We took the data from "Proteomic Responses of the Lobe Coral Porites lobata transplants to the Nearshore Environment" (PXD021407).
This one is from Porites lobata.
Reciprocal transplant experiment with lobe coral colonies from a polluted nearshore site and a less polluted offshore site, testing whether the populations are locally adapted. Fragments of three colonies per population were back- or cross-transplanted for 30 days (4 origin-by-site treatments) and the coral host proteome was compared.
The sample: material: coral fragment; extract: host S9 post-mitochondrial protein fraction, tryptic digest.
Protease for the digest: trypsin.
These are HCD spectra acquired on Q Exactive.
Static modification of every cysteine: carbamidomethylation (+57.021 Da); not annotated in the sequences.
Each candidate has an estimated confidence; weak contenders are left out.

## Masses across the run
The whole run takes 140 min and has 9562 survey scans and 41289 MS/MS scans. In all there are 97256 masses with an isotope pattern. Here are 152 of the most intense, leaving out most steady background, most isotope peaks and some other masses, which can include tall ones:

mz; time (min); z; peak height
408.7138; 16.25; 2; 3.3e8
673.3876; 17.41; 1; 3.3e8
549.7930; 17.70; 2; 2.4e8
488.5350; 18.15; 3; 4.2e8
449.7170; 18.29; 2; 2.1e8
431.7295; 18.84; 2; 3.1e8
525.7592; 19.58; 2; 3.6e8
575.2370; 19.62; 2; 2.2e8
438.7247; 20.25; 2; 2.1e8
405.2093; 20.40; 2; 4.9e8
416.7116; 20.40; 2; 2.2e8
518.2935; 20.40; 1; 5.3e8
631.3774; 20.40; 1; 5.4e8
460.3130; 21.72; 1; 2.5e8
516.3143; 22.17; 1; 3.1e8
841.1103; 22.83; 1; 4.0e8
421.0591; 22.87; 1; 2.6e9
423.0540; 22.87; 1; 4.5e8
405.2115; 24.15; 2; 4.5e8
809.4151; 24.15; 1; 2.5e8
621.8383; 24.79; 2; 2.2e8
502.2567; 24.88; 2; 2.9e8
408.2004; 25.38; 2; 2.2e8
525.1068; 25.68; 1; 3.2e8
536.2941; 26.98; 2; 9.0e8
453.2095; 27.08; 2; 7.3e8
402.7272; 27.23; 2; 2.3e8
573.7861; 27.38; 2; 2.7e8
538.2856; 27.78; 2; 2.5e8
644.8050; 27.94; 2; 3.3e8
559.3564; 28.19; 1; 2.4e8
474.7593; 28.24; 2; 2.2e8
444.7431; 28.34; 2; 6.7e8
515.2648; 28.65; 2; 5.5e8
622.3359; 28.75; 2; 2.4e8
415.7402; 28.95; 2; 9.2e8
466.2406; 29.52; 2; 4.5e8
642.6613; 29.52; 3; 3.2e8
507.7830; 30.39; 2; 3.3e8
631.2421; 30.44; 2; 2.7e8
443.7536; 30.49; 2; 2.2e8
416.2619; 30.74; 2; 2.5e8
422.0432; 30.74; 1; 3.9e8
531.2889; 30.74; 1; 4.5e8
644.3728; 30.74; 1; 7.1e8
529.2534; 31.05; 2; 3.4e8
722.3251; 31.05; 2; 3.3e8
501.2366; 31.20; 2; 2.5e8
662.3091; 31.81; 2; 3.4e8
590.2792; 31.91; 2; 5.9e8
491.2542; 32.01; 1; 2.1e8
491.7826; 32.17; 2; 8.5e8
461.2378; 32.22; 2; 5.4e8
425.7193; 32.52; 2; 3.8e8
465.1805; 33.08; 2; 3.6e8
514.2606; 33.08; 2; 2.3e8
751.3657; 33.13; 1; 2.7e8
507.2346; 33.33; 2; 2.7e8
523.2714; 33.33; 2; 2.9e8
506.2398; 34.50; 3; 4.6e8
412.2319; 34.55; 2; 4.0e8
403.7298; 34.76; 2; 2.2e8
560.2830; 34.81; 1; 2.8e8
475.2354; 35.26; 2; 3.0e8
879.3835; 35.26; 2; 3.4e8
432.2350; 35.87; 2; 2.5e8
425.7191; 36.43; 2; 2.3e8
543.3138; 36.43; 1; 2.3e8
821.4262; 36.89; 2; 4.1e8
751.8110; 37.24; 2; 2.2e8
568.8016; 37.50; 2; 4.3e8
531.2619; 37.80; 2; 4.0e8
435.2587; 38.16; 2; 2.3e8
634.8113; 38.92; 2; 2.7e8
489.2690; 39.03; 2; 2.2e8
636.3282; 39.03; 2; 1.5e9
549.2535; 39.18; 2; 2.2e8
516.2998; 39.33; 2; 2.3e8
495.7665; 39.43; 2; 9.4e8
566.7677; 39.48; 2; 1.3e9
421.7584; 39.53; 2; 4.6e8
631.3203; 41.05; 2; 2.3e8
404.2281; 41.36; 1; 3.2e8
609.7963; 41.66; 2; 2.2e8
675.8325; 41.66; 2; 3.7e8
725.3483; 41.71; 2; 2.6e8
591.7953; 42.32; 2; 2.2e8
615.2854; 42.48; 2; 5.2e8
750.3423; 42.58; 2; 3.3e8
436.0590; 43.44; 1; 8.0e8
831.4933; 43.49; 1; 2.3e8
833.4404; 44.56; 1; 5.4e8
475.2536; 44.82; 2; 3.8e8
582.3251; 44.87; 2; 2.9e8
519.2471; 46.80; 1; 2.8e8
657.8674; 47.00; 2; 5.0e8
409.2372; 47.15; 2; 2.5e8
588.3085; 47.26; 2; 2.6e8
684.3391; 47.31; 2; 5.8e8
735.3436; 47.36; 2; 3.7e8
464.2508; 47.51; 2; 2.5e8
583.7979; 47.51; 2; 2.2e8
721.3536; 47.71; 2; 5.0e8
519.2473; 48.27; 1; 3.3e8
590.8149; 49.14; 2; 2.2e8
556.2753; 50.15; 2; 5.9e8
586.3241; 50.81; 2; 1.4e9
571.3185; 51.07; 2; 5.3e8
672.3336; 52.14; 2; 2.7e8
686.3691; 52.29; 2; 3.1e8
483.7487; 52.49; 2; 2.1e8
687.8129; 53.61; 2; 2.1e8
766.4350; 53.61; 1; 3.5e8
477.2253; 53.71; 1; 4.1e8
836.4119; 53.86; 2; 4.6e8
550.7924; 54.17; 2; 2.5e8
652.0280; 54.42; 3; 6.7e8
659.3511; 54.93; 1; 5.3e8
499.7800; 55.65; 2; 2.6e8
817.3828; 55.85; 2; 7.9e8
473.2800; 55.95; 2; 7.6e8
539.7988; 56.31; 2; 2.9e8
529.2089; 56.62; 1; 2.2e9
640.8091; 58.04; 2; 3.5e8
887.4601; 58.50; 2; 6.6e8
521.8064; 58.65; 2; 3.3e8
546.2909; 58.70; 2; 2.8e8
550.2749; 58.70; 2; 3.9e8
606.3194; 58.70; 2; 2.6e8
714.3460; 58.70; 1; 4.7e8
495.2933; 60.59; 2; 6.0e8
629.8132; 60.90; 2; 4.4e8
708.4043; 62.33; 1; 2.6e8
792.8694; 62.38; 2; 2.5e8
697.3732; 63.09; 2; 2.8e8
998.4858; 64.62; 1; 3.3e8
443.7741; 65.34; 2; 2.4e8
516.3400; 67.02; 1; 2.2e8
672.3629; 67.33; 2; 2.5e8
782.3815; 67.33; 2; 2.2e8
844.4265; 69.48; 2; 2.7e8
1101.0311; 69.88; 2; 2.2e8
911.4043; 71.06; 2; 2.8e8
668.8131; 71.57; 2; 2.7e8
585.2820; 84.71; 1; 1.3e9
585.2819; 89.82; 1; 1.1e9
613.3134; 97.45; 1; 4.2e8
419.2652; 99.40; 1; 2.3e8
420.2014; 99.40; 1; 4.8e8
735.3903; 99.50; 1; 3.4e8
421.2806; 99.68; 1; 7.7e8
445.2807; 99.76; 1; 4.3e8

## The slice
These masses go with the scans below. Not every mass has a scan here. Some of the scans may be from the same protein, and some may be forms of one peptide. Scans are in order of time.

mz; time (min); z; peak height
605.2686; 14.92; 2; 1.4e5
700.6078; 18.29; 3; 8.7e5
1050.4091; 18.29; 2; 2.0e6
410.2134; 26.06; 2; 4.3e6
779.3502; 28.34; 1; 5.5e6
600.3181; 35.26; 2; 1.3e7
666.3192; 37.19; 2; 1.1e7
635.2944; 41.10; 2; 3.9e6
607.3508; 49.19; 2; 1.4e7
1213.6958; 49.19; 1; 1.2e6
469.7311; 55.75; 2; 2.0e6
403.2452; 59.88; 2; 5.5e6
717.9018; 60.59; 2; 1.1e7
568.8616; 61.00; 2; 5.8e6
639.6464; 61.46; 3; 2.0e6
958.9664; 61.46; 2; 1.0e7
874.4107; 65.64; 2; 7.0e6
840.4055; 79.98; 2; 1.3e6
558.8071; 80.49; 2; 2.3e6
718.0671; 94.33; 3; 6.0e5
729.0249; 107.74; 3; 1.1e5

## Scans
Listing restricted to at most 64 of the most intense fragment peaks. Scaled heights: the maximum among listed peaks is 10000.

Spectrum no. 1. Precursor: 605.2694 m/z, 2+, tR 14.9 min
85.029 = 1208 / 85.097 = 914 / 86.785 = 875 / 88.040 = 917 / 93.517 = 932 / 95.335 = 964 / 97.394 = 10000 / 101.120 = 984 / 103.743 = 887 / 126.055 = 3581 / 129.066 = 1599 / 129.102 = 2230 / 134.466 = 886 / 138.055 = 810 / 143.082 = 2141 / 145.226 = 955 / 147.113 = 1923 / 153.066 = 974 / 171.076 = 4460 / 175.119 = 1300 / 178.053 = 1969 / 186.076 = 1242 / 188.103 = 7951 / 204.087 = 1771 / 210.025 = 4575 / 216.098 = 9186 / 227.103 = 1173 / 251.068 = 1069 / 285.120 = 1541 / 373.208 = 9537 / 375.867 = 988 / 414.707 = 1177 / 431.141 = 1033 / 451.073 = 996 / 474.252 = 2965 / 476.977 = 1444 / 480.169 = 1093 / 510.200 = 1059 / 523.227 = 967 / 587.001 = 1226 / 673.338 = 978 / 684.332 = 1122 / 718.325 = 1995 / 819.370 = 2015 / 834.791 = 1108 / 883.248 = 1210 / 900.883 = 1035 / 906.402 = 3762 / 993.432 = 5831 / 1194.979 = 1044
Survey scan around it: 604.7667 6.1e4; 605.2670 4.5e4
Annotated peaks: 88.040 is imm(D), 129.102 is y1-H2O+, 147.113 is y1+, 188.103 is a2+, 216.098 is b2+, 227.103 is internal-PE, 285.120 is b3-H2O+, 373.208 is y3+, 474.252 is y4+, 718.325 is y6+, 819.370 is y7+, 906.402 is y8+, 993.432 is y9+
Ranked matches:
* NTSSTEDTPEK as its M+1 isotope | confident
Protein: RanBD1 domain-containing protein (PLOB_00019629, A0ABN8NIC3)

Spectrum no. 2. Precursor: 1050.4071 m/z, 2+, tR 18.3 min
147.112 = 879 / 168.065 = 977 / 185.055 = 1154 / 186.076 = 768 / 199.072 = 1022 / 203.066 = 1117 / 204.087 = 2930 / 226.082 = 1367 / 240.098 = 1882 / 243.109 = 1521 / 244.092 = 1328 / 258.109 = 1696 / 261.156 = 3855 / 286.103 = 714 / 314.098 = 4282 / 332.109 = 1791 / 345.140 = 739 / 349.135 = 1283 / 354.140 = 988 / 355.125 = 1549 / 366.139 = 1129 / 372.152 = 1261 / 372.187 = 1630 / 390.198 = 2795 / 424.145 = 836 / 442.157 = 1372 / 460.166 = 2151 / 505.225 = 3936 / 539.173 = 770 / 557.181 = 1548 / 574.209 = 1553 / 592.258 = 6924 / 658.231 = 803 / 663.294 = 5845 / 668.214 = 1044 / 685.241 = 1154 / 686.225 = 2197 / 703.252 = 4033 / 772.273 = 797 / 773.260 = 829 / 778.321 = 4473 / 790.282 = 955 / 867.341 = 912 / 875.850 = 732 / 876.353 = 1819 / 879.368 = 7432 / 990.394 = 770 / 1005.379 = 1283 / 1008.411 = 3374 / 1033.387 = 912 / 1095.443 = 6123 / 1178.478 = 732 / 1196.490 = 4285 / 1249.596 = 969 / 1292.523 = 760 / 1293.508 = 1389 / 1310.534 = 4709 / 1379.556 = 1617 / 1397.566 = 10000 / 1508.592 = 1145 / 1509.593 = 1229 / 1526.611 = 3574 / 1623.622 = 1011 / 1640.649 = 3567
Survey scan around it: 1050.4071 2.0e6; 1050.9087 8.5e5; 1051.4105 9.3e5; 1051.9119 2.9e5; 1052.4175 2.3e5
Annotated peaks: 147.112 is y1+, 185.055 is b2-H2O+, 203.066 is b2+, 226.082 is internal-NE-H2O, 240.098 is internal-EQ-H2O, 243.109 is internal-QN, 244.092 is internal-NE, 258.109 is internal-EQ, 261.156 is y2+, 314.098 is b3-H2O+, 332.109 is b3+, 345.140 is internal-SEQ, 354.140 is internal-EQN-H2O, 372.152 is internal-EQN, 372.187 is y3-H2O+, 390.198 is y3+, 442.157 is b4-H2O+, 460.166 is b4+, 505.225 is y4+, 557.181 is b5-NH3+, 574.209 is b5+, 592.258 is y5+, 663.294 is y6+, 685.241 is b6-H2O+, 686.225 is b6-NH3+, 703.252 is b6+, 772.273 is b7-H2O+, 773.260 is b7-NH3+, 778.321 is y7+, 790.282 is b7+, 875.850 is y16-H2O++, 876.353 is y16-NH3++, 879.368 is y8+, 990.394 is y9-H2O+, 1005.379 is b9+, 1008.411 is y9+, 1095.443 is y10+, 1178.478 is y11-H2O+, 1196.490 is y11+, 1292.523 is y12-H2O+, 1293.508 is y12-NH3+, 1310.534 is y12+, 1379.556 is y13-H2O+, 1397.566 is y13+, 1508.592 is y14-H2O+, 1509.593 is y14-NH3+, 1526.611 is y14+, 1623.622 is y15-NH3+, 1640.649 is y15+
Ranked matches:
* DSEQNESNTSETDASDENK | confident
Protein: RanBD1 domain-containing protein (PLOB_00019629, A0ABN8NIC3)

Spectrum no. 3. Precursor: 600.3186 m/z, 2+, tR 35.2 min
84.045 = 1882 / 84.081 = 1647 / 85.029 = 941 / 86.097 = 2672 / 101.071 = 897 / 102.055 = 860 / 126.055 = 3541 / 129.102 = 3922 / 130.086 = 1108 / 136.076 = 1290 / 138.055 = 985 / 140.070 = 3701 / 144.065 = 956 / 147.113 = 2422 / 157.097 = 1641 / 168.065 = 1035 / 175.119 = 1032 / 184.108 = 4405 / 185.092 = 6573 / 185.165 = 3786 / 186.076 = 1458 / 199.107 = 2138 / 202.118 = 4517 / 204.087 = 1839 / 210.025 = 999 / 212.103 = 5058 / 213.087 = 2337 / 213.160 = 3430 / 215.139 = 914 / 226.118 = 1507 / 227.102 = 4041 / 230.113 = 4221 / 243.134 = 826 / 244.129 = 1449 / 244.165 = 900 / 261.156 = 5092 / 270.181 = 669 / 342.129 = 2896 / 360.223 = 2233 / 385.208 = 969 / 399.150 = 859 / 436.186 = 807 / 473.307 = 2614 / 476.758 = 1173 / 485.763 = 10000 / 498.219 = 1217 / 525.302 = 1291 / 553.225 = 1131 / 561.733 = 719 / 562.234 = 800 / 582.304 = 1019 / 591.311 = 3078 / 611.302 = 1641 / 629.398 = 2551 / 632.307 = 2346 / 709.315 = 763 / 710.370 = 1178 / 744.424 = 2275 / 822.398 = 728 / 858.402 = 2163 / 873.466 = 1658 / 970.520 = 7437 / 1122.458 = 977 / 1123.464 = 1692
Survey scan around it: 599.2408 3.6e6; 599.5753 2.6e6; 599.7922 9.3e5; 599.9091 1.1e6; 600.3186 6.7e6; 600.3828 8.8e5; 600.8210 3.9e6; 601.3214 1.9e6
Annotated peaks: 84.045 is imm(E-H2O), 84.081 is imm(K-NH3), 86.097 is imm(L/I), 101.071 is a1+, 102.055 is imm(E), 129.102 is y1-H2O+, 130.086 is y1-NH3+, 147.113 is y1+, 157.097 is internal-GV, 185.165 is internal-VL-CO, 199.107 is internal-TP, 202.118 is a2+, 212.103 is b2-H2O+, 213.087 is b2-NH3+, 213.160 is internal-VL, 227.102 is internal-PE, 230.113 is b2+, 244.129 is y2-NH3+, 261.156 is y2+, 270.181 is internal-GVL, 342.129 is internal-PED, 360.223 is y3+, 385.208 is internal-DGVL, 399.150 is internal-PEDG, 473.307 is y4+, 476.758 is y9-H2O++, 485.763 is y9++, 498.219 is internal-PEDGV, 553.225 is b5-H2O+, 591.311 is precursor-H2O++, 611.302 is internal-PEDGVL, 629.398 is y6+, 709.315 is b7-H2O+, 744.424 is y7+, 822.398 is b8-H2O+, 873.466 is y8+, 970.520 is y9+
Ranked matches:
* QTPEDGVLVNK | confident
Protein: Succinate--CoA ligase [GDP-forming] subunit beta, mitochondrial (PLOB_00048420, A0ABN8PV61)

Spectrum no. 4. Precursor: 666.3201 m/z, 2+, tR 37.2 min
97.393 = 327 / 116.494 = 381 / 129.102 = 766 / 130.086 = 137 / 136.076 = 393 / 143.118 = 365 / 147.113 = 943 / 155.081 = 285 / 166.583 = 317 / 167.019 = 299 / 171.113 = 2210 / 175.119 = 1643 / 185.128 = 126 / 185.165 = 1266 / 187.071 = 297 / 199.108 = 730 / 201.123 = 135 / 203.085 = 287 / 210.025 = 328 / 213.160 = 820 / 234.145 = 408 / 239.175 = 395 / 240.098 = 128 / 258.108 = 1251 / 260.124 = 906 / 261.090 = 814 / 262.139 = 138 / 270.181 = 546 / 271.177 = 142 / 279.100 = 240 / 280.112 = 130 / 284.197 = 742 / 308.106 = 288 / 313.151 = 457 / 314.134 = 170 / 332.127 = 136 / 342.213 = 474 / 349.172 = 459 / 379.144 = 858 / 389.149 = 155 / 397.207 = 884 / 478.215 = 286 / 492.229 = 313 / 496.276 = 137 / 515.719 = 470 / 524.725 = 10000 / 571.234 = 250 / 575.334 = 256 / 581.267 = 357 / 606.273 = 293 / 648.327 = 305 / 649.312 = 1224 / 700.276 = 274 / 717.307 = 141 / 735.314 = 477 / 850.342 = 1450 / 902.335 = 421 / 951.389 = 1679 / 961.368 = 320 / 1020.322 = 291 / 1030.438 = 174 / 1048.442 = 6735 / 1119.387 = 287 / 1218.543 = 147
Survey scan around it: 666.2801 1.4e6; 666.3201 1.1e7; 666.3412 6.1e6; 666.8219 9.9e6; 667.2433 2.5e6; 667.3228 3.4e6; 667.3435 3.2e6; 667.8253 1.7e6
Annotated peaks: 129.102 is y1-H2O+, 130.086 is y1-NH3+, 143.118 is a2+, 147.113 is y1+, 171.113 is b2+, 199.108 is internal-PT, 240.098 is internal-EQ-H2O, 258.108 is internal-EQ, 262.139 is y2+, 284.197 is b3+, 314.134 is internal-PTD, 349.172 is y3+, 478.215 is y4+, 515.719 is y9-H2O++, 524.725 is y9++, 571.234 is internal-PTDEQ, 581.267 is y10++, 606.273 is y5+, 700.276 is internal-PTDEQE, 717.307 is y6-H2O+, 735.314 is y6+, 850.342 is y7+, 951.389 is y8+, 1030.438 is y9-H2O+, 1048.442 is y9+, 1218.543 is y11+
Ranked matches:
* IGIPTDEQESDK | confident
Protein: RanBD1 domain-containing protein (PLOB_00019629, A0ABN8NIC3)

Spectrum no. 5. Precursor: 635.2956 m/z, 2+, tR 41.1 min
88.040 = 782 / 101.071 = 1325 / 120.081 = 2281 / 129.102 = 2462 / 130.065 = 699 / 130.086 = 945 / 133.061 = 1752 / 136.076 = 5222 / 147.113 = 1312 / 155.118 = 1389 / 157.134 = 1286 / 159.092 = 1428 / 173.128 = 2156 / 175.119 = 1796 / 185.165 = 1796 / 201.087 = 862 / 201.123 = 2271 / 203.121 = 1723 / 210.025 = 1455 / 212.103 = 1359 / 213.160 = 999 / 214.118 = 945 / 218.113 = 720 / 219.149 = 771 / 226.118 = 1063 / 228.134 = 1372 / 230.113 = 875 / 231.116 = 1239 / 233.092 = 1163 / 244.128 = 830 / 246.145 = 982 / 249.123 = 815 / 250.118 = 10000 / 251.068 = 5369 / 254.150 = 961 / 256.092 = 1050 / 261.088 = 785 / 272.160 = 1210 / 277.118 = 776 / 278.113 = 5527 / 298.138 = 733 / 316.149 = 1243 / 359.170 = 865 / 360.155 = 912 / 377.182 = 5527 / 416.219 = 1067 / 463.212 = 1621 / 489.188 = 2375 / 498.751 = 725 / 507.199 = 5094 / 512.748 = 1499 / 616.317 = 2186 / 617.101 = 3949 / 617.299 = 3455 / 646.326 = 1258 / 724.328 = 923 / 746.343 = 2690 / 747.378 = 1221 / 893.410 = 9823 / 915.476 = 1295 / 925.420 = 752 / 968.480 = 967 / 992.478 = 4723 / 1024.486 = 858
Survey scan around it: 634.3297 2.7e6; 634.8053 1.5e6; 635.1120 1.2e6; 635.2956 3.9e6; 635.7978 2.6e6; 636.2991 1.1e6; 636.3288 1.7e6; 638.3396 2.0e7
Annotated peaks: 120.081 is imm(F), 136.076 is imm(Y), 175.119 is y1+, 201.087 is internal-AE, 249.123 is internal-FE-CO, 250.118 is a2+, 261.088 is b2-NH3+, 277.118 is internal-FE, 278.113 is b2+, 359.170 is b3-H2O+, 360.155 is b3-NH3+, 377.182 is b3+, 617.299 is y6+, 746.343 is y7+, 893.410 is y8+, 992.478 is y9+
Ranked matches:
* NYVFEGNAAER | probable
Protein: receptor protein-tyrosine kinase (PLOB_00001744, A0ABN8Q385)

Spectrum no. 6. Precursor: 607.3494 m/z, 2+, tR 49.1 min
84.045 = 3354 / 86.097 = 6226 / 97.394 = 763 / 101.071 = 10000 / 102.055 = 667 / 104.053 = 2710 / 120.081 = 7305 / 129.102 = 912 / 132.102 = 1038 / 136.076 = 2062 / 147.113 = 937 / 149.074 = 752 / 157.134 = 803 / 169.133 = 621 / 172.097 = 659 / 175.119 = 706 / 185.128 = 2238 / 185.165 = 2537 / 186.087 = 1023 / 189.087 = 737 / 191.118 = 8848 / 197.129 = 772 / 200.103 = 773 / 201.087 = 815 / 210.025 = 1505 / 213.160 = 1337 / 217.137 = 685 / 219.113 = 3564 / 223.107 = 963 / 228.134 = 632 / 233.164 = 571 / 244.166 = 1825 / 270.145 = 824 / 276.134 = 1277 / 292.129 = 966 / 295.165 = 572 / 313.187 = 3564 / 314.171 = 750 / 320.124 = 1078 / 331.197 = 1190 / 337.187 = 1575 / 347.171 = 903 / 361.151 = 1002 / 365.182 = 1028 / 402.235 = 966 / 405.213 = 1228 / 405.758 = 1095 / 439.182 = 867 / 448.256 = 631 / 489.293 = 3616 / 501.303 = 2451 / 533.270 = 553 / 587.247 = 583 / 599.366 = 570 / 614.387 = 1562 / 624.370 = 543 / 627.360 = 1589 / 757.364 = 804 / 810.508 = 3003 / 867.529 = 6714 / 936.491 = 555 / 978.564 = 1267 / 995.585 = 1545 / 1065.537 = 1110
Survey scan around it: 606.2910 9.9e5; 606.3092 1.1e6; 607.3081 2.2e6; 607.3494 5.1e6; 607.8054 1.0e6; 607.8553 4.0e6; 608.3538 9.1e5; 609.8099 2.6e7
Annotated peaks: 84.045 is imm(Q-NH3), 86.097 is imm(L/I), 101.071 is imm(Q), 120.081 is imm(F), 129.102 is y1-H2O+, 147.113 is y1+, 169.133 is internal-PV-CO, 185.165 is internal-VI-CO, 186.087 is internal-QG, 191.118 is a2+, 197.129 is internal-PV, 213.160 is internal-VI, 219.113 is b2+, 244.166 is y2+, 276.134 is internal-FQ, 313.187 is y3-H2O+, 314.171 is y3-NH3+, 331.197 is y3+, 347.171 is b3+, 402.235 is y4+, 405.758 is y8++, 489.293 is y10-H2O++, 501.303 is y5+, 614.387 is y6+, 810.508 is y8+, 867.529 is y9+, 978.564 is y10-NH3+, 995.585 is y10+
Ranked matches:
* AFQGPVIVASPK | confident
Protein: Succinate--CoA ligase [GDP-forming] subunit beta, mitochondrial (PLOB_00048420, A0ABN8PV61)

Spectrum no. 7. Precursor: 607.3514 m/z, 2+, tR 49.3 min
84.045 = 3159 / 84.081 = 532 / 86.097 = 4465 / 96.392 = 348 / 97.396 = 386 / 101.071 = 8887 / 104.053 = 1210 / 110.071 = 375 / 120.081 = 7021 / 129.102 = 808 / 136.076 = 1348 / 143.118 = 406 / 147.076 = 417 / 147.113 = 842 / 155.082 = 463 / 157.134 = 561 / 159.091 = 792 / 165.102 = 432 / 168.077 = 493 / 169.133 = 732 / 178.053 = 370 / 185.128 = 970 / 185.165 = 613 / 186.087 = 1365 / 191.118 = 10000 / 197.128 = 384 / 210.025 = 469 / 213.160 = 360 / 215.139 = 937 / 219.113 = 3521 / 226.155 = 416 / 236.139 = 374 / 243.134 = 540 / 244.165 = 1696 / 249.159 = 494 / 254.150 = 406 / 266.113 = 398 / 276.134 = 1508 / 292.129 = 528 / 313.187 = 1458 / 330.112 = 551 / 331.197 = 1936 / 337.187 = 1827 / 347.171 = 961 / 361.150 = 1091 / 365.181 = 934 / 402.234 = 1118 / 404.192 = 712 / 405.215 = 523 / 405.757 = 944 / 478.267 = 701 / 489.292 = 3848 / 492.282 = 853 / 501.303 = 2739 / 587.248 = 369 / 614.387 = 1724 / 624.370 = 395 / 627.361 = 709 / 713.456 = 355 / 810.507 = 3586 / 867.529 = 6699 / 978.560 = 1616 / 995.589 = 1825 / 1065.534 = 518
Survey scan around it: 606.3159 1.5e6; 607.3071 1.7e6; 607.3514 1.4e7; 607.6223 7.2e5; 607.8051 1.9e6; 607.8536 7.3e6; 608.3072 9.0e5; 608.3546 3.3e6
The same precursor as scan 6 and at about the same time. Shared peaks include that scan's y3+, y4+, y5+, y6+, y8+, y8++, y9+ and y10+.
Annotated peaks: 84.045 is imm(Q-NH3), 84.081 is imm(K-NH3), 86.097 is imm(L/I), 101.071 is imm(Q), 120.081 is imm(F), 129.102 is y1-H2O+, 147.113 is y1+, 155.082 is internal-GP, 169.133 is internal-PV-CO, 185.165 is internal-VI-CO, 186.087 is internal-QG, 191.118 is a2+, 197.128 is internal-PV, 213.160 is internal-VI, 219.113 is b2+, 226.155 is y2-H2O+, 244.165 is y2+, 254.150 is internal-GPV, 276.134 is internal-FQ, 313.187 is y3-H2O+, 331.197 is y3+, 347.171 is b3+, 402.234 is y4+, 404.192 is b4+, 405.757 is y8++, 489.292 is y10-H2O++, 501.303 is y5+, 614.387 is y6+, 713.456 is y7+, 810.507 is y8+, 867.529 is y9+, 978.560 is y10-NH3+, 995.589 is y10+
Ranked matches:
* AFQGPVIVASPK | confident
Protein: Succinate--CoA ligase [GDP-forming] subunit beta, mitochondrial (PLOB_00048420, A0ABN8PV61)

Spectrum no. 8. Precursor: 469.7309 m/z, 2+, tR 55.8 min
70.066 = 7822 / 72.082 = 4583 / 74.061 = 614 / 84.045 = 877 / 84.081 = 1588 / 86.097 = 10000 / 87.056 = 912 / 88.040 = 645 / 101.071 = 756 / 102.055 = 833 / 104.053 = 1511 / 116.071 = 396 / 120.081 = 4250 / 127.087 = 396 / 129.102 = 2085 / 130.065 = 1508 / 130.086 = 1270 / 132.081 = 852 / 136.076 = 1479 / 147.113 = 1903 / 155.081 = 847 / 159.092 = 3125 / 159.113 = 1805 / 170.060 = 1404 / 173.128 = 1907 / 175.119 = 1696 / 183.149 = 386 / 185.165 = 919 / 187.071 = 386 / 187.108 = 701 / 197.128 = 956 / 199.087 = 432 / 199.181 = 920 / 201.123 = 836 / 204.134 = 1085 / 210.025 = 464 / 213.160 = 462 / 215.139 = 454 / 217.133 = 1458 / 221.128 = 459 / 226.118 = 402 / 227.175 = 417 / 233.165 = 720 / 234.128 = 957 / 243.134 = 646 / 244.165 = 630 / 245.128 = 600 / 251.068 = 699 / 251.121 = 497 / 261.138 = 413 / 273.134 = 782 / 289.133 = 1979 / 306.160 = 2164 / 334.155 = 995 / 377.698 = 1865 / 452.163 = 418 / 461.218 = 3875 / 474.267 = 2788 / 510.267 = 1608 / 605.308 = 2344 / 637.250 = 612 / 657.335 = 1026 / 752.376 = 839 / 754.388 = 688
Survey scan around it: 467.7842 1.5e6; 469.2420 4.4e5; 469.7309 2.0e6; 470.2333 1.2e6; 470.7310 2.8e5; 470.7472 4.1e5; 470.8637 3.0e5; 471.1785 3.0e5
Annotated peaks: 70.066 is imm(P), 74.061 is imm(T), 104.053 is imm(M), 120.081 is imm(F), 159.092 is imm(W), 175.119 is y1+, 306.160 is a2+, 334.155 is b2+, 461.218 is precursor-NH3++, 474.267 is y4+, 605.308 is y5+, 752.376 is y6+
Ranked matches:
* WFMPTTR | likely
Protein: PNT domain-containing protein (PLOB_00013817, A0ABN8NGX2), if the peptide is right

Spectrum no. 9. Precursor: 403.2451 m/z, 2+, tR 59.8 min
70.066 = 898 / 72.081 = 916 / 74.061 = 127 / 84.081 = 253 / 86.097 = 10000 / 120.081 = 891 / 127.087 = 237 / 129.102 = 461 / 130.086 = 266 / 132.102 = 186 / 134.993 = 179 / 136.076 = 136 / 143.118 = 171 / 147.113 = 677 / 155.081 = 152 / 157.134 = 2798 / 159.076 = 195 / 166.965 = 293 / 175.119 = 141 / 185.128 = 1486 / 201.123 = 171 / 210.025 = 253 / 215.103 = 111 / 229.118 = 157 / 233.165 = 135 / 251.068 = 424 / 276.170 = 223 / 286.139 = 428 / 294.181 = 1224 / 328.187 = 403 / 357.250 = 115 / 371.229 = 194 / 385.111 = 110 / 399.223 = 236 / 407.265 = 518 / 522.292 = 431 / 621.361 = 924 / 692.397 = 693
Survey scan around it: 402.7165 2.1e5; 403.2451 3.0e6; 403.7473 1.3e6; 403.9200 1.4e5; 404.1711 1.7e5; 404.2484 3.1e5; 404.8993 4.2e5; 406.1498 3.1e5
Annotated peaks: 72.081 is imm(V), 84.081 is imm(K-NH3), 86.097 is imm(L/I), 120.081 is imm(F), 129.102 is y1-H2O+, 130.086 is y1-NH3+, 147.113 is y1+, 157.134 is a2+, 185.128 is b2+, 201.123 is internal-DI-CO, 215.103 is internal-VD, 229.118 is internal-DI, 276.170 is y2-H2O+, 286.139 is internal-AVD, 294.181 is y2+, 328.187 is internal-VDI, 371.229 is a4+, 399.223 is b4+, 407.265 is y3+, 522.292 is y4+, 621.361 is y5+, 692.397 is y6+
Ranked matches:
* LAVDIFK | confident
Protein: Succinate--CoA ligase [GDP-forming] subunit beta, mitochondrial (PLOB_00048420, A0ABN8PV61)

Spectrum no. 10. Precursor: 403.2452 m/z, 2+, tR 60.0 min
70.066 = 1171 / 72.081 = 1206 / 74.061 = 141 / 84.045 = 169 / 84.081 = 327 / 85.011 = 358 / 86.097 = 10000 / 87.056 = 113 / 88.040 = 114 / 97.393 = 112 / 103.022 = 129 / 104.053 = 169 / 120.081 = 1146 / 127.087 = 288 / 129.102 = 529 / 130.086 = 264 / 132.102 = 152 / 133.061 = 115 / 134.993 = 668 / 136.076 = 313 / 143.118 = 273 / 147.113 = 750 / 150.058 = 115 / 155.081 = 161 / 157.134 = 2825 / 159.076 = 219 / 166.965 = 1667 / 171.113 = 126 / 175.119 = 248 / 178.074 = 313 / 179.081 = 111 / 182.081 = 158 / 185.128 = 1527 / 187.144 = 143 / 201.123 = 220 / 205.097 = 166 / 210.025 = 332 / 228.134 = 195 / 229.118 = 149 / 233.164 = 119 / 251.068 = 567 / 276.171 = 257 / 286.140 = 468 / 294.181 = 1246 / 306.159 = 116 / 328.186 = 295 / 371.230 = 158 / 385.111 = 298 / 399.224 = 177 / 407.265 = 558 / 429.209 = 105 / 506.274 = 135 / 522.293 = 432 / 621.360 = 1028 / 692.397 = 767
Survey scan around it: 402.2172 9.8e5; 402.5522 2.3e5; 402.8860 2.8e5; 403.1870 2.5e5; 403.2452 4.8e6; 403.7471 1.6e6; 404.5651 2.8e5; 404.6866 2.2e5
Same precursor as scan 9 and at about the same time. The peaks in common include that scan's b2+, b4+, y1+, y2+, y3+, y4+, y5+ and y6+.
Annotated peaks: 72.081 is imm(V), 84.081 is imm(K-NH3), 86.097 is imm(L/I), 88.040 is imm(D), 120.081 is imm(F), 129.102 is y1-H2O+, 130.086 is y1-NH3+, 143.118 is internal-AV-CO, 147.113 is y1+, 157.134 is a2+, 171.113 is internal-AV, 185.128 is b2+, 201.123 is internal-DI-CO, 229.118 is internal-DI, 276.171 is y2-H2O+, 286.140 is internal-AVD, 294.181 is y2+, 328.186 is internal-VDI, 371.230 is a4+, 399.224 is b4+, 407.265 is y3+, 522.293 is y4+, 621.360 is y5+, 692.397 is y6+
Ranked matches:
* LAVDIFK | confident
Protein: Succinate--CoA ligase [GDP-forming] subunit beta, mitochondrial (PLOB_00048420, A0ABN8PV61)

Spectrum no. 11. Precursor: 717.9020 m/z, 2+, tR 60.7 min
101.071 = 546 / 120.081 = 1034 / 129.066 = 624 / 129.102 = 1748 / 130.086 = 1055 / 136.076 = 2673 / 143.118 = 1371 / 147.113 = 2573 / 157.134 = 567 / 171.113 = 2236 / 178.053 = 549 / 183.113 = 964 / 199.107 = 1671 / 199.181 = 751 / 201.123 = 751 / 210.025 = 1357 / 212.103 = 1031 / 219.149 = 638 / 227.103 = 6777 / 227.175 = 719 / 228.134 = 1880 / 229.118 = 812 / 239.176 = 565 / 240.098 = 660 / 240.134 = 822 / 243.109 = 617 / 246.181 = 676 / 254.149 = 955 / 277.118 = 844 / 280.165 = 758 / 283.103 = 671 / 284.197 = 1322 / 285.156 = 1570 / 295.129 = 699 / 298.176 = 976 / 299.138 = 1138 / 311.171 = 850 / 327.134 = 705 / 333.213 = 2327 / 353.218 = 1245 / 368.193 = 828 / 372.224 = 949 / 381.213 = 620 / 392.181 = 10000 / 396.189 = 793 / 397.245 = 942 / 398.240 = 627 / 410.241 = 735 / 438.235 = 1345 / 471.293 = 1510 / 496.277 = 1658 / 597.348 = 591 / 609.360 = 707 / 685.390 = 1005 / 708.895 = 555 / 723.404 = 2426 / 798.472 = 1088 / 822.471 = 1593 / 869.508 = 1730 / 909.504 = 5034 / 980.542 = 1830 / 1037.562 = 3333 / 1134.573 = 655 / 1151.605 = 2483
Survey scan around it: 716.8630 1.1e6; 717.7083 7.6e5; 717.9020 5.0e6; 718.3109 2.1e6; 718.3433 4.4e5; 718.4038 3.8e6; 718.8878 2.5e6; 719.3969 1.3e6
Annotated peaks: 129.102 is y1-H2O+, 130.086 is y1-NH3+, 136.076 is imm(Y), 143.118 is a2+, 147.113 is y1+, 171.113 is b2+, 243.109 is internal-NGA, 246.181 is y2+, 284.197 is b3+, 285.156 is internal-GLN, 333.213 is y3+, 381.213 is b4-NH3+, 398.240 is b4+, 438.235 is b5-NH3+, 496.277 is y4+, 609.360 is y5+, 708.895 is precursor-H2O++, 723.404 is y6+, 822.471 is y7+, 909.504 is y8+, 980.542 is y9+, 1037.562 is y10+, 1134.573 is y11-NH3+, 1151.605 is y11+
Ranked matches:
* LGLNGASVNLYSVK | confident
Protein: Uncharacterized protein (PLOB_00042166, A0ABN8PED9)
Probably co-isolated: DAGPGGLAIAIEGPAK/2 at m/z 718.89, with 372.224 is y4+, 685.390 is y7+, 798.472 is y8+, 869.508 is y9+

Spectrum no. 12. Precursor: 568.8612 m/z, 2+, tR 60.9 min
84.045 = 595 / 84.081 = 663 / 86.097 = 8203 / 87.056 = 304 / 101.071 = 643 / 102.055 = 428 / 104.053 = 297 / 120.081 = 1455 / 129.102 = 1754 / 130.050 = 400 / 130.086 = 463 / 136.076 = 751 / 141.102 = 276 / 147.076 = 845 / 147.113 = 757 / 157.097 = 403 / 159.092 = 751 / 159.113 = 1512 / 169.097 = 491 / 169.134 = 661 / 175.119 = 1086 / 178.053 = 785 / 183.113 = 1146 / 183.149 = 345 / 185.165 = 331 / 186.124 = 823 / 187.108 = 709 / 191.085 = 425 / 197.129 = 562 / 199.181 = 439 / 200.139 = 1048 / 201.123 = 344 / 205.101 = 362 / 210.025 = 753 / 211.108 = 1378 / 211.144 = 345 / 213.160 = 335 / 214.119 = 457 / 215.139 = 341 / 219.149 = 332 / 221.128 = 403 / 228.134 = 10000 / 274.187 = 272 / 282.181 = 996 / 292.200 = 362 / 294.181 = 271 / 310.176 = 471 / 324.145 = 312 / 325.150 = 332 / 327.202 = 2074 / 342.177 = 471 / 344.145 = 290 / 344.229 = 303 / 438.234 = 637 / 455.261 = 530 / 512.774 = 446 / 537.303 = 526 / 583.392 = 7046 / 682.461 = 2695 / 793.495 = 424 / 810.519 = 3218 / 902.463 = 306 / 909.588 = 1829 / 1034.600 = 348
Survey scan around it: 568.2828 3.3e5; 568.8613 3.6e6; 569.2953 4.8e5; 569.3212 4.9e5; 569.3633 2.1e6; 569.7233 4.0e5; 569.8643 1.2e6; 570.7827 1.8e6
Annotated peaks: 84.045 is imm(Q-NH3), 86.097 is imm(L/I), 87.056 is imm(N), 101.071 is imm(Q), 169.134 is internal-VP-CO, 175.119 is y1+, 185.165 is internal-VI-CO, 186.124 is internal-NV-CO, 197.129 is internal-VP, 200.139 is a2+, 211.108 is b2-NH3+, 213.160 is internal-VI, 214.119 is internal-NV, 228.134 is b2+, 274.187 is y2+, 292.200 is y5++, 310.176 is b3-NH3+, 327.202 is b3+, 342.177 is internal-NVQ, 438.234 is b4-NH3+, 455.261 is b4+, 537.303 is b5-NH3+, 583.392 is y5+, 682.461 is y6+, 793.495 is y7-NH3+, 810.519 is y7+, 909.588 is y8+
Ranked matches:
* LNVQVPVIVR | confident
Protein: Succinate--CoA ligase [GDP-forming] subunit beta, mitochondrial (PLOB_00048420, A0ABN8PV61)

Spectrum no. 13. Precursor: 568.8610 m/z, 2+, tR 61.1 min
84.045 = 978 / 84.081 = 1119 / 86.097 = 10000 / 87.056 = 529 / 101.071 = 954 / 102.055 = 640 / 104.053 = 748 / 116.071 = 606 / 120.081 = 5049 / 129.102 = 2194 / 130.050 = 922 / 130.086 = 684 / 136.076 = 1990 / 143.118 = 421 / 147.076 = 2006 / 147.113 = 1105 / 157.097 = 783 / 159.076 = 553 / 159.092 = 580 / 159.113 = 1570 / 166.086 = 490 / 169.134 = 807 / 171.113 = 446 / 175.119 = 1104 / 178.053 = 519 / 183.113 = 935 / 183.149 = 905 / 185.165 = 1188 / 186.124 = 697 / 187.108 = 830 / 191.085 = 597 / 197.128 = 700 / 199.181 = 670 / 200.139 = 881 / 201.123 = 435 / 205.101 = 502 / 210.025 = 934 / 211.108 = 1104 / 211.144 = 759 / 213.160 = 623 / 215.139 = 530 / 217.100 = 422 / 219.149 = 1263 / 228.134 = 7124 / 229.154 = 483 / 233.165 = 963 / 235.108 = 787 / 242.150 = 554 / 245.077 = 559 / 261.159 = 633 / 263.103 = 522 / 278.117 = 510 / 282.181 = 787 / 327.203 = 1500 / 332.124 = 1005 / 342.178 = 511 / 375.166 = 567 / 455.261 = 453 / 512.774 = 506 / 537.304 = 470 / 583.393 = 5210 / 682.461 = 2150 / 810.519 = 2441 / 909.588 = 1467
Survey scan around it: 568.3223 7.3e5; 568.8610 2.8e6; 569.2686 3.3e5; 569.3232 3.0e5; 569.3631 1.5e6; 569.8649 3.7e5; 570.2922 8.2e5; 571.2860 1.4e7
Same precursor as scan 12 and at about the same time. Recurring here: that scan's b2+, b3+, b4+, y1+, y5+, y6+, y7+ and y8+.
Annotated peaks: 84.045 is imm(Q-NH3), 86.097 is imm(L/I), 87.056 is imm(N), 101.071 is imm(Q), 169.134 is internal-VP-CO, 175.119 is y1+, 185.165 is internal-VI-CO, 197.128 is internal-VP, 200.139 is a2+, 211.108 is b2-NH3+, 213.160 is internal-VI, 228.134 is b2+, 327.203 is b3+, 342.178 is internal-NVQ, 455.261 is b4+, 537.304 is b5-NH3+, 583.393 is y5+, 682.461 is y6+, 810.519 is y7+, 909.588 is y8+
Ranked matches:
* LNVQVPVIVR | confident
Protein: Succinate--CoA ligase [GDP-forming] subunit beta, mitochondrial (PLOB_00048420, A0ABN8PV61)

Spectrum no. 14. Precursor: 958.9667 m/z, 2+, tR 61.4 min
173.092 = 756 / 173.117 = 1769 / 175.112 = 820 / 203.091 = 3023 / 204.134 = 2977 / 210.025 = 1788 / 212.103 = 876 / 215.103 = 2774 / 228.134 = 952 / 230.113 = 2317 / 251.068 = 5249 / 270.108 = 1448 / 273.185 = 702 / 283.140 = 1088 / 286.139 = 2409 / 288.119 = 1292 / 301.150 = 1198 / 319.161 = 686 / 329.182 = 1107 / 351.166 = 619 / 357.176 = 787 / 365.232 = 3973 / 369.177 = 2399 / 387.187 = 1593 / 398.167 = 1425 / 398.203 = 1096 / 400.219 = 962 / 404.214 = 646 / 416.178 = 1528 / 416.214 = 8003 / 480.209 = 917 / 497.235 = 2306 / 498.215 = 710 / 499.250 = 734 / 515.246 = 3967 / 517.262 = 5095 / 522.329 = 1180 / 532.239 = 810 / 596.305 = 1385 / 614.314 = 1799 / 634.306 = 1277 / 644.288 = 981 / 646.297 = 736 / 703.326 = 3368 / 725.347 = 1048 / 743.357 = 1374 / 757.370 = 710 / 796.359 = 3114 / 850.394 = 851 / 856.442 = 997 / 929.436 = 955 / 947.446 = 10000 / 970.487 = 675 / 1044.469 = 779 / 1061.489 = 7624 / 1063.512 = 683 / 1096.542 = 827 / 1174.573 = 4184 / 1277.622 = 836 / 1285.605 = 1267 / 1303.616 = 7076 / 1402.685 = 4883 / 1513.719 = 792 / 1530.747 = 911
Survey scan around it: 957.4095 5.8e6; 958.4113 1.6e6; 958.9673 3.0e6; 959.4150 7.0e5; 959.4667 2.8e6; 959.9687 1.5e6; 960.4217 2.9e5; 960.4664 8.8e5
Annotated peaks: 173.092 is internal-AT, 204.134 is y2+, 212.103 is internal-NP, 215.103 is b2+, 228.134 is internal-QV, 230.113 is internal-TQ, 270.108 is internal-PDG, 286.139 is b3+, 288.119 is internal-DAT, 301.150 is y3-H2O+, 319.161 is y3+, 329.182 is internal-TQV, 357.176 is internal-QVE, 369.177 is b4-H2O+, 387.187 is b4+, 398.203 is y4-H2O+, 400.219 is internal-ATQV, 416.178 is internal-DATQ, 416.214 is y4+, 497.235 is b5-H2O+, 498.215 is b5-NH3+, 499.250 is y5-H2O+, 515.246 is b5+, 517.262 is y5+, 532.239 is internal-PFGET, 596.305 is b6-H2O+, 614.314 is b6+, 703.326 is y7+, 725.347 is b7-H2O+, 743.357 is b7+, 850.394 is y8+, 856.442 is b8+, 929.436 is y9-H2O+, 947.446 is y9+, 970.487 is b9+, 1044.469 is y10-NH3+, 1061.489 is y10+, 1174.573 is y11+, 1285.605 is y12-H2O+, 1303.616 is y12+, 1402.685 is y13+, 1513.719 is y14-NH3+, 1530.747 is y14+
Ranked matches:
* VDATQVEINPFGETPDGK | confident
Protein: Succinate--CoA ligase [GDP-forming] subunit beta, mitochondrial (PLOB_00048420, A0ABN8PV61)

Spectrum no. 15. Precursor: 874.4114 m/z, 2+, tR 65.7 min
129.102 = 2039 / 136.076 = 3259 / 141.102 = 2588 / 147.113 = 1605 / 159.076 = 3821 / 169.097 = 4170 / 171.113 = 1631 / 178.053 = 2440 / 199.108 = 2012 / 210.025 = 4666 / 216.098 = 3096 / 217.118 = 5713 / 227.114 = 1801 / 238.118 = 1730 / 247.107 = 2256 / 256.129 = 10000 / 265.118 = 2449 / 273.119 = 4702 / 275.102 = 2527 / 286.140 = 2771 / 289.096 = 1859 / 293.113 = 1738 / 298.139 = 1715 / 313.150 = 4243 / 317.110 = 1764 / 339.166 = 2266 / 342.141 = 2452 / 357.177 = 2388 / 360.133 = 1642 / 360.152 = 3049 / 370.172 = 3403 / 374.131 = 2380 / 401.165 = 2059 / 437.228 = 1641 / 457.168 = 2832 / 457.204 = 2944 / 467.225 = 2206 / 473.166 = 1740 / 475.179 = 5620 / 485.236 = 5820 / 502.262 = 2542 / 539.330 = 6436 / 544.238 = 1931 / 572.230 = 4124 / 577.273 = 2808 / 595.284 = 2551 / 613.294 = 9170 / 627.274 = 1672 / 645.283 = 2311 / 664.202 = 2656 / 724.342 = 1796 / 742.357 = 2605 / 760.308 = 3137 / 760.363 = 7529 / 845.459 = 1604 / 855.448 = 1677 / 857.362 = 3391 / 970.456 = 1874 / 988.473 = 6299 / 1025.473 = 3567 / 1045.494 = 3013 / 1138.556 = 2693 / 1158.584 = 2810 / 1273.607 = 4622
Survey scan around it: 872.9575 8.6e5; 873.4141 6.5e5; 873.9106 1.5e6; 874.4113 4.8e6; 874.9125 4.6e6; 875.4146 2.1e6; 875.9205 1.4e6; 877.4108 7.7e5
Annotated peaks: none
Ranked matches: no reliable match

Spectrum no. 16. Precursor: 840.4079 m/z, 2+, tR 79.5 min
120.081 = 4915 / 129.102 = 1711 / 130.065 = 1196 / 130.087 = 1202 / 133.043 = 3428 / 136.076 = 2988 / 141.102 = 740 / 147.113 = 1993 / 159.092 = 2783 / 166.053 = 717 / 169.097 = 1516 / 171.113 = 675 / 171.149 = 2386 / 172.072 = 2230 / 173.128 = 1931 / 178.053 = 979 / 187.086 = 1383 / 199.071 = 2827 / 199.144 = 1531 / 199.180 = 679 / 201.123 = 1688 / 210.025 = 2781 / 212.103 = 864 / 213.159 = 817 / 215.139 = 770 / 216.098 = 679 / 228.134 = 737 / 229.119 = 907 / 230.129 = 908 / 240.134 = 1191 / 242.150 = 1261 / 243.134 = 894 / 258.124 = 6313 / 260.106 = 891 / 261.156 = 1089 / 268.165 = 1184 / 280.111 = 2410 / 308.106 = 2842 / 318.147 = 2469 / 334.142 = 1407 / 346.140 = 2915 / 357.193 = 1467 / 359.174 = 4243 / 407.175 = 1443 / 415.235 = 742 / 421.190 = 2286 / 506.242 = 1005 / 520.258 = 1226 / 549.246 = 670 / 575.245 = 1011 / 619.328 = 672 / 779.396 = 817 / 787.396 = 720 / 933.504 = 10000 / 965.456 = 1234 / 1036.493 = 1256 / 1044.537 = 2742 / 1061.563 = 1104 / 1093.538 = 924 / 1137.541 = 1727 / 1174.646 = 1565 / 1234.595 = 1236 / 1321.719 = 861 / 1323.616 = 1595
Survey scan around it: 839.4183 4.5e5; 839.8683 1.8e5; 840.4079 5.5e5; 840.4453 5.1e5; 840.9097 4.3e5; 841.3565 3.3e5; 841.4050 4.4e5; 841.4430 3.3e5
Annotated peaks: 120.081 is imm(F), 129.102 is y1-H2O+, 130.087 is y1-NH3+, 147.113 is y1+, 159.092 is imm(W), 230.129 is a2+, 258.124 is b2+, 334.142 is internal-ADF, 357.193 is b3+, 779.396 is y7+, 965.456 is y9+, 1036.493 is y10+, 1137.541 is y11+, 1323.616 is y12+
Ranked matches:
* AWVWTAADFADEAVK | confident
Protein: RanBD1 domain-containing protein (PLOB_00019629, A0ABN8NIC3)

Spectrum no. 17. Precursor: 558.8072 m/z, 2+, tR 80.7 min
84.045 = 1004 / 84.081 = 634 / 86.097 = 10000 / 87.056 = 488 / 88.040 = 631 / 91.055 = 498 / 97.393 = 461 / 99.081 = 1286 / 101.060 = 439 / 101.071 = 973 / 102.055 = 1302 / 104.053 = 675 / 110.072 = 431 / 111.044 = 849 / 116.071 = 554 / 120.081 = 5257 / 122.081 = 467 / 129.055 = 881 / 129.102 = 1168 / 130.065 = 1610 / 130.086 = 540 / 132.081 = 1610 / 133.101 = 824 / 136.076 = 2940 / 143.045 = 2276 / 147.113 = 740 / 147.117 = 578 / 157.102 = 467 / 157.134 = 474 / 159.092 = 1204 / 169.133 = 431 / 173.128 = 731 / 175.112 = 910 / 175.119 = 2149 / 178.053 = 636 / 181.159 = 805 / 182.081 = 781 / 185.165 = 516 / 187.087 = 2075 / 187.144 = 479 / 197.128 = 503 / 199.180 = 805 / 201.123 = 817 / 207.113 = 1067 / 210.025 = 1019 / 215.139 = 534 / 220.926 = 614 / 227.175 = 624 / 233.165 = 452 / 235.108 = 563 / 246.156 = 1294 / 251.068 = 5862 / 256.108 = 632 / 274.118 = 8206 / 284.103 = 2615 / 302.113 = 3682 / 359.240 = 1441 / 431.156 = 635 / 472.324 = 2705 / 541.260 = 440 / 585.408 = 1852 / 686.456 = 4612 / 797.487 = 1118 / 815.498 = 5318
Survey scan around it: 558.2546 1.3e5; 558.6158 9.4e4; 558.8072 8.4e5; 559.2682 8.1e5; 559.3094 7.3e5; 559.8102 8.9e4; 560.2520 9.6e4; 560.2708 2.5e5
Annotated peaks: 84.045 is imm(E-H2O), 86.097 is imm(L/I), 88.040 is a1+, 102.055 is imm(E), 159.092 is imm(W), 175.119 is y1+, 187.144 is internal-TL-CO, 197.128 is internal-TL-H2O, 199.180 is internal-LL-CO, 215.139 is internal-TL, 227.175 is internal-LL, 246.156 is y2+, 274.118 is a2+, 284.103 is b2-H2O+, 302.113 is b2+, 359.240 is y3+, 431.156 is b3+, 472.324 is y4+, 585.408 is y5+, 686.456 is y6+, 797.487 is y7-H2O+, 815.498 is y7+
Ranked matches:
* DWETLLLAR | confident
Protein: PNT domain-containing protein (PLOB_00013817, A0ABN8NGX2)

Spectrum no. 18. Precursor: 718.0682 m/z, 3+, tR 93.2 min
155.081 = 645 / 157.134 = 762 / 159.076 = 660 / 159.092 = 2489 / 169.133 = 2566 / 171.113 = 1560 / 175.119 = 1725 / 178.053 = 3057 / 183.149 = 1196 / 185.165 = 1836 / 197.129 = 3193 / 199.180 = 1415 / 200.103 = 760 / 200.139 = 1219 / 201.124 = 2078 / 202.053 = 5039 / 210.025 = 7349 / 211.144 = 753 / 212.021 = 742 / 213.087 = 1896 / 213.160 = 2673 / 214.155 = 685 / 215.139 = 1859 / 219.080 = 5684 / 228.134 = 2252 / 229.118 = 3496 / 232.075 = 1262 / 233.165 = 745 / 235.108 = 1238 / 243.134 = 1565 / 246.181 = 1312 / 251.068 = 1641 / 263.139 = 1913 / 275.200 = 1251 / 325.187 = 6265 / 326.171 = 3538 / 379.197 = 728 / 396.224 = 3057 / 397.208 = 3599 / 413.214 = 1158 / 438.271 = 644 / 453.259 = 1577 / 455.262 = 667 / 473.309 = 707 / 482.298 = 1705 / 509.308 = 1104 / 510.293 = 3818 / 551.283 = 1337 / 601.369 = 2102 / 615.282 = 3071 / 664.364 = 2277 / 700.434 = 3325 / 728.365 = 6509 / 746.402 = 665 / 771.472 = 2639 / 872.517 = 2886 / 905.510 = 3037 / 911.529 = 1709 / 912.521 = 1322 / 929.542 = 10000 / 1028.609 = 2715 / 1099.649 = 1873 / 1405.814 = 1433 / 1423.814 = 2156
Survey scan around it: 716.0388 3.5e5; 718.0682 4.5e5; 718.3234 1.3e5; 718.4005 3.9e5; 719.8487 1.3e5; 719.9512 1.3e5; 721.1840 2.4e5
Annotated peaks: none
Ranked matches: no reliable match
Seems to contain ions of: AM[Oxidation]PDLALPVQAVGTAVQNLVK/3 at m/z 717.73, with 219.080 is b2+, 246.181 is y2+, 473.309 is y4+, 601.369 is y5+, 615.282 is b6+, 700.434 is y6+, 728.365 is b7+, 771.472 is y7+, 872.517 is y8+, 929.542 is y9+, 1028.609 is y10+, 1099.649 is y11+

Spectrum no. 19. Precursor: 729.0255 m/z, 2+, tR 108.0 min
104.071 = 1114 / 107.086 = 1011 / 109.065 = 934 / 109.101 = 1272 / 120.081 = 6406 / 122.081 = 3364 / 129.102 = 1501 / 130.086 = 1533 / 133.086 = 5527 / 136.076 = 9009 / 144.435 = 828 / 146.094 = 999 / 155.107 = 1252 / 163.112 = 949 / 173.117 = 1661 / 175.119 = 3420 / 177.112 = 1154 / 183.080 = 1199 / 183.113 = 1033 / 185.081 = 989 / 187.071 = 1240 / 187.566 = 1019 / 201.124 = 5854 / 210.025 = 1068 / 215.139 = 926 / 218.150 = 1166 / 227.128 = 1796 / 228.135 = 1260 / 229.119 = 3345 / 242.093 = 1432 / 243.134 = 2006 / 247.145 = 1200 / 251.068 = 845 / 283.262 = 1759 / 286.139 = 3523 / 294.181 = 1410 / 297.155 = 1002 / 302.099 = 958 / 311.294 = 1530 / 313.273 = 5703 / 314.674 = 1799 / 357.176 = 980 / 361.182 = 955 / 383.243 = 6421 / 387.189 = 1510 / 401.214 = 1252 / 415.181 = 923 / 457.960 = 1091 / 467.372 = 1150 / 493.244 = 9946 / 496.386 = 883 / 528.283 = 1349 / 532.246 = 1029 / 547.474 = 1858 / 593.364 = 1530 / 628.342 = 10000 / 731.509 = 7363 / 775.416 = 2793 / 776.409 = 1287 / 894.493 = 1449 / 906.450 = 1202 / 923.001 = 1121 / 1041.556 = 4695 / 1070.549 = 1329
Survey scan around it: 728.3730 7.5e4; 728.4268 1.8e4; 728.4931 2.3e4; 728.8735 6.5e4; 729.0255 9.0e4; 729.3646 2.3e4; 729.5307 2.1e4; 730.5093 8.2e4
Annotated peaks: none
Ranked matches: no peptide assigned

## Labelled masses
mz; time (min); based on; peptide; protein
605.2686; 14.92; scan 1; NTSSTEDTPEK as its M+1 isotope; RanBD1 domain-containing protein (A0ABN8NIC3)
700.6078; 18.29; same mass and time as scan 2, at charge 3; DSEQNESNTSETDASDENK; RanBD1 domain-containing protein (A0ABN8NIC3)
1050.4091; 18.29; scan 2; DSEQNESNTSETDASDENK; RanBD1 domain-containing protein (A0ABN8NIC3)
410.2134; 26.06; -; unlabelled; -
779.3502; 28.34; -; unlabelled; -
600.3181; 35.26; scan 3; QTPEDGVLVNK; Succinate--CoA ligase [GDP-forming] subunit beta, mitochondrial (A0ABN8PV61)
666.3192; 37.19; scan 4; IGIPTDEQESDK; RanBD1 domain-containing protein (A0ABN8NIC3)
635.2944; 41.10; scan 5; NYVFEGNAAER; receptor protein-tyrosine kinase (A0ABN8Q385)
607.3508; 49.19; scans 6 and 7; AFQGPVIVASPK; Succinate--CoA ligase [GDP-forming] subunit beta, mitochondrial (A0ABN8PV61)
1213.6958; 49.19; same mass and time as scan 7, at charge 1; AFQGPVIVASPK; Succinate--CoA ligase [GDP-forming] subunit beta, mitochondrial (A0ABN8PV61)
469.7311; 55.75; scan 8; WFMPTTR (uncertain); PNT domain-containing protein (A0ABN8NGX2), if the peptide is right
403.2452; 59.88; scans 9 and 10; LAVDIFK; Succinate--CoA ligase [GDP-forming] subunit beta, mitochondrial (A0ABN8PV61)
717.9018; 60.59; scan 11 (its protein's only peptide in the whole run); LGLNGASVNLYSVK; Uncharacterized protein (A0ABN8PED9) (rests on one peptide)
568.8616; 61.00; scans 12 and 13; LNVQVPVIVR; Succinate--CoA ligase [GDP-forming] subunit beta, mitochondrial (A0ABN8PV61)
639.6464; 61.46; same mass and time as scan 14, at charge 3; VDATQVEINPFGETPDGK; Succinate--CoA ligase [GDP-forming] subunit beta, mitochondrial (A0ABN8PV61)
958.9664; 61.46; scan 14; VDATQVEINPFGETPDGK; Succinate--CoA ligase [GDP-forming] subunit beta, mitochondrial (A0ABN8PV61)
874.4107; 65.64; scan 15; unlabelled; -
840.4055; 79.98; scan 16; AWVWTAADFADEAVK; RanBD1 domain-containing protein (A0ABN8NIC3)
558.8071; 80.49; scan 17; DWETLLLAR; PNT domain-containing protein (A0ABN8NGX2)
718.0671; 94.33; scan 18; unlabelled; -
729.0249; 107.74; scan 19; unlabelled; -

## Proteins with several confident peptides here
- Scans 1, 2, 4 and 16: 4 peptides of RanBD1 domain-containing protein (PLOB_00019629, A0ABN8NIC3). These scans cover residues 109-123, 145-156 and 190-219 of its 219 residues.
- Scans 3, 6, 7, 9, 10, 12, 13 and 14: 5 peptides of Succinate--CoA ligase [GDP-forming] subunit beta, mitochondrial (PLOB_00048420, A0ABN8PV61). These scans cover residues 133-143, 165-176, 195-201, 239-256 and 387-396 of its 435 residues.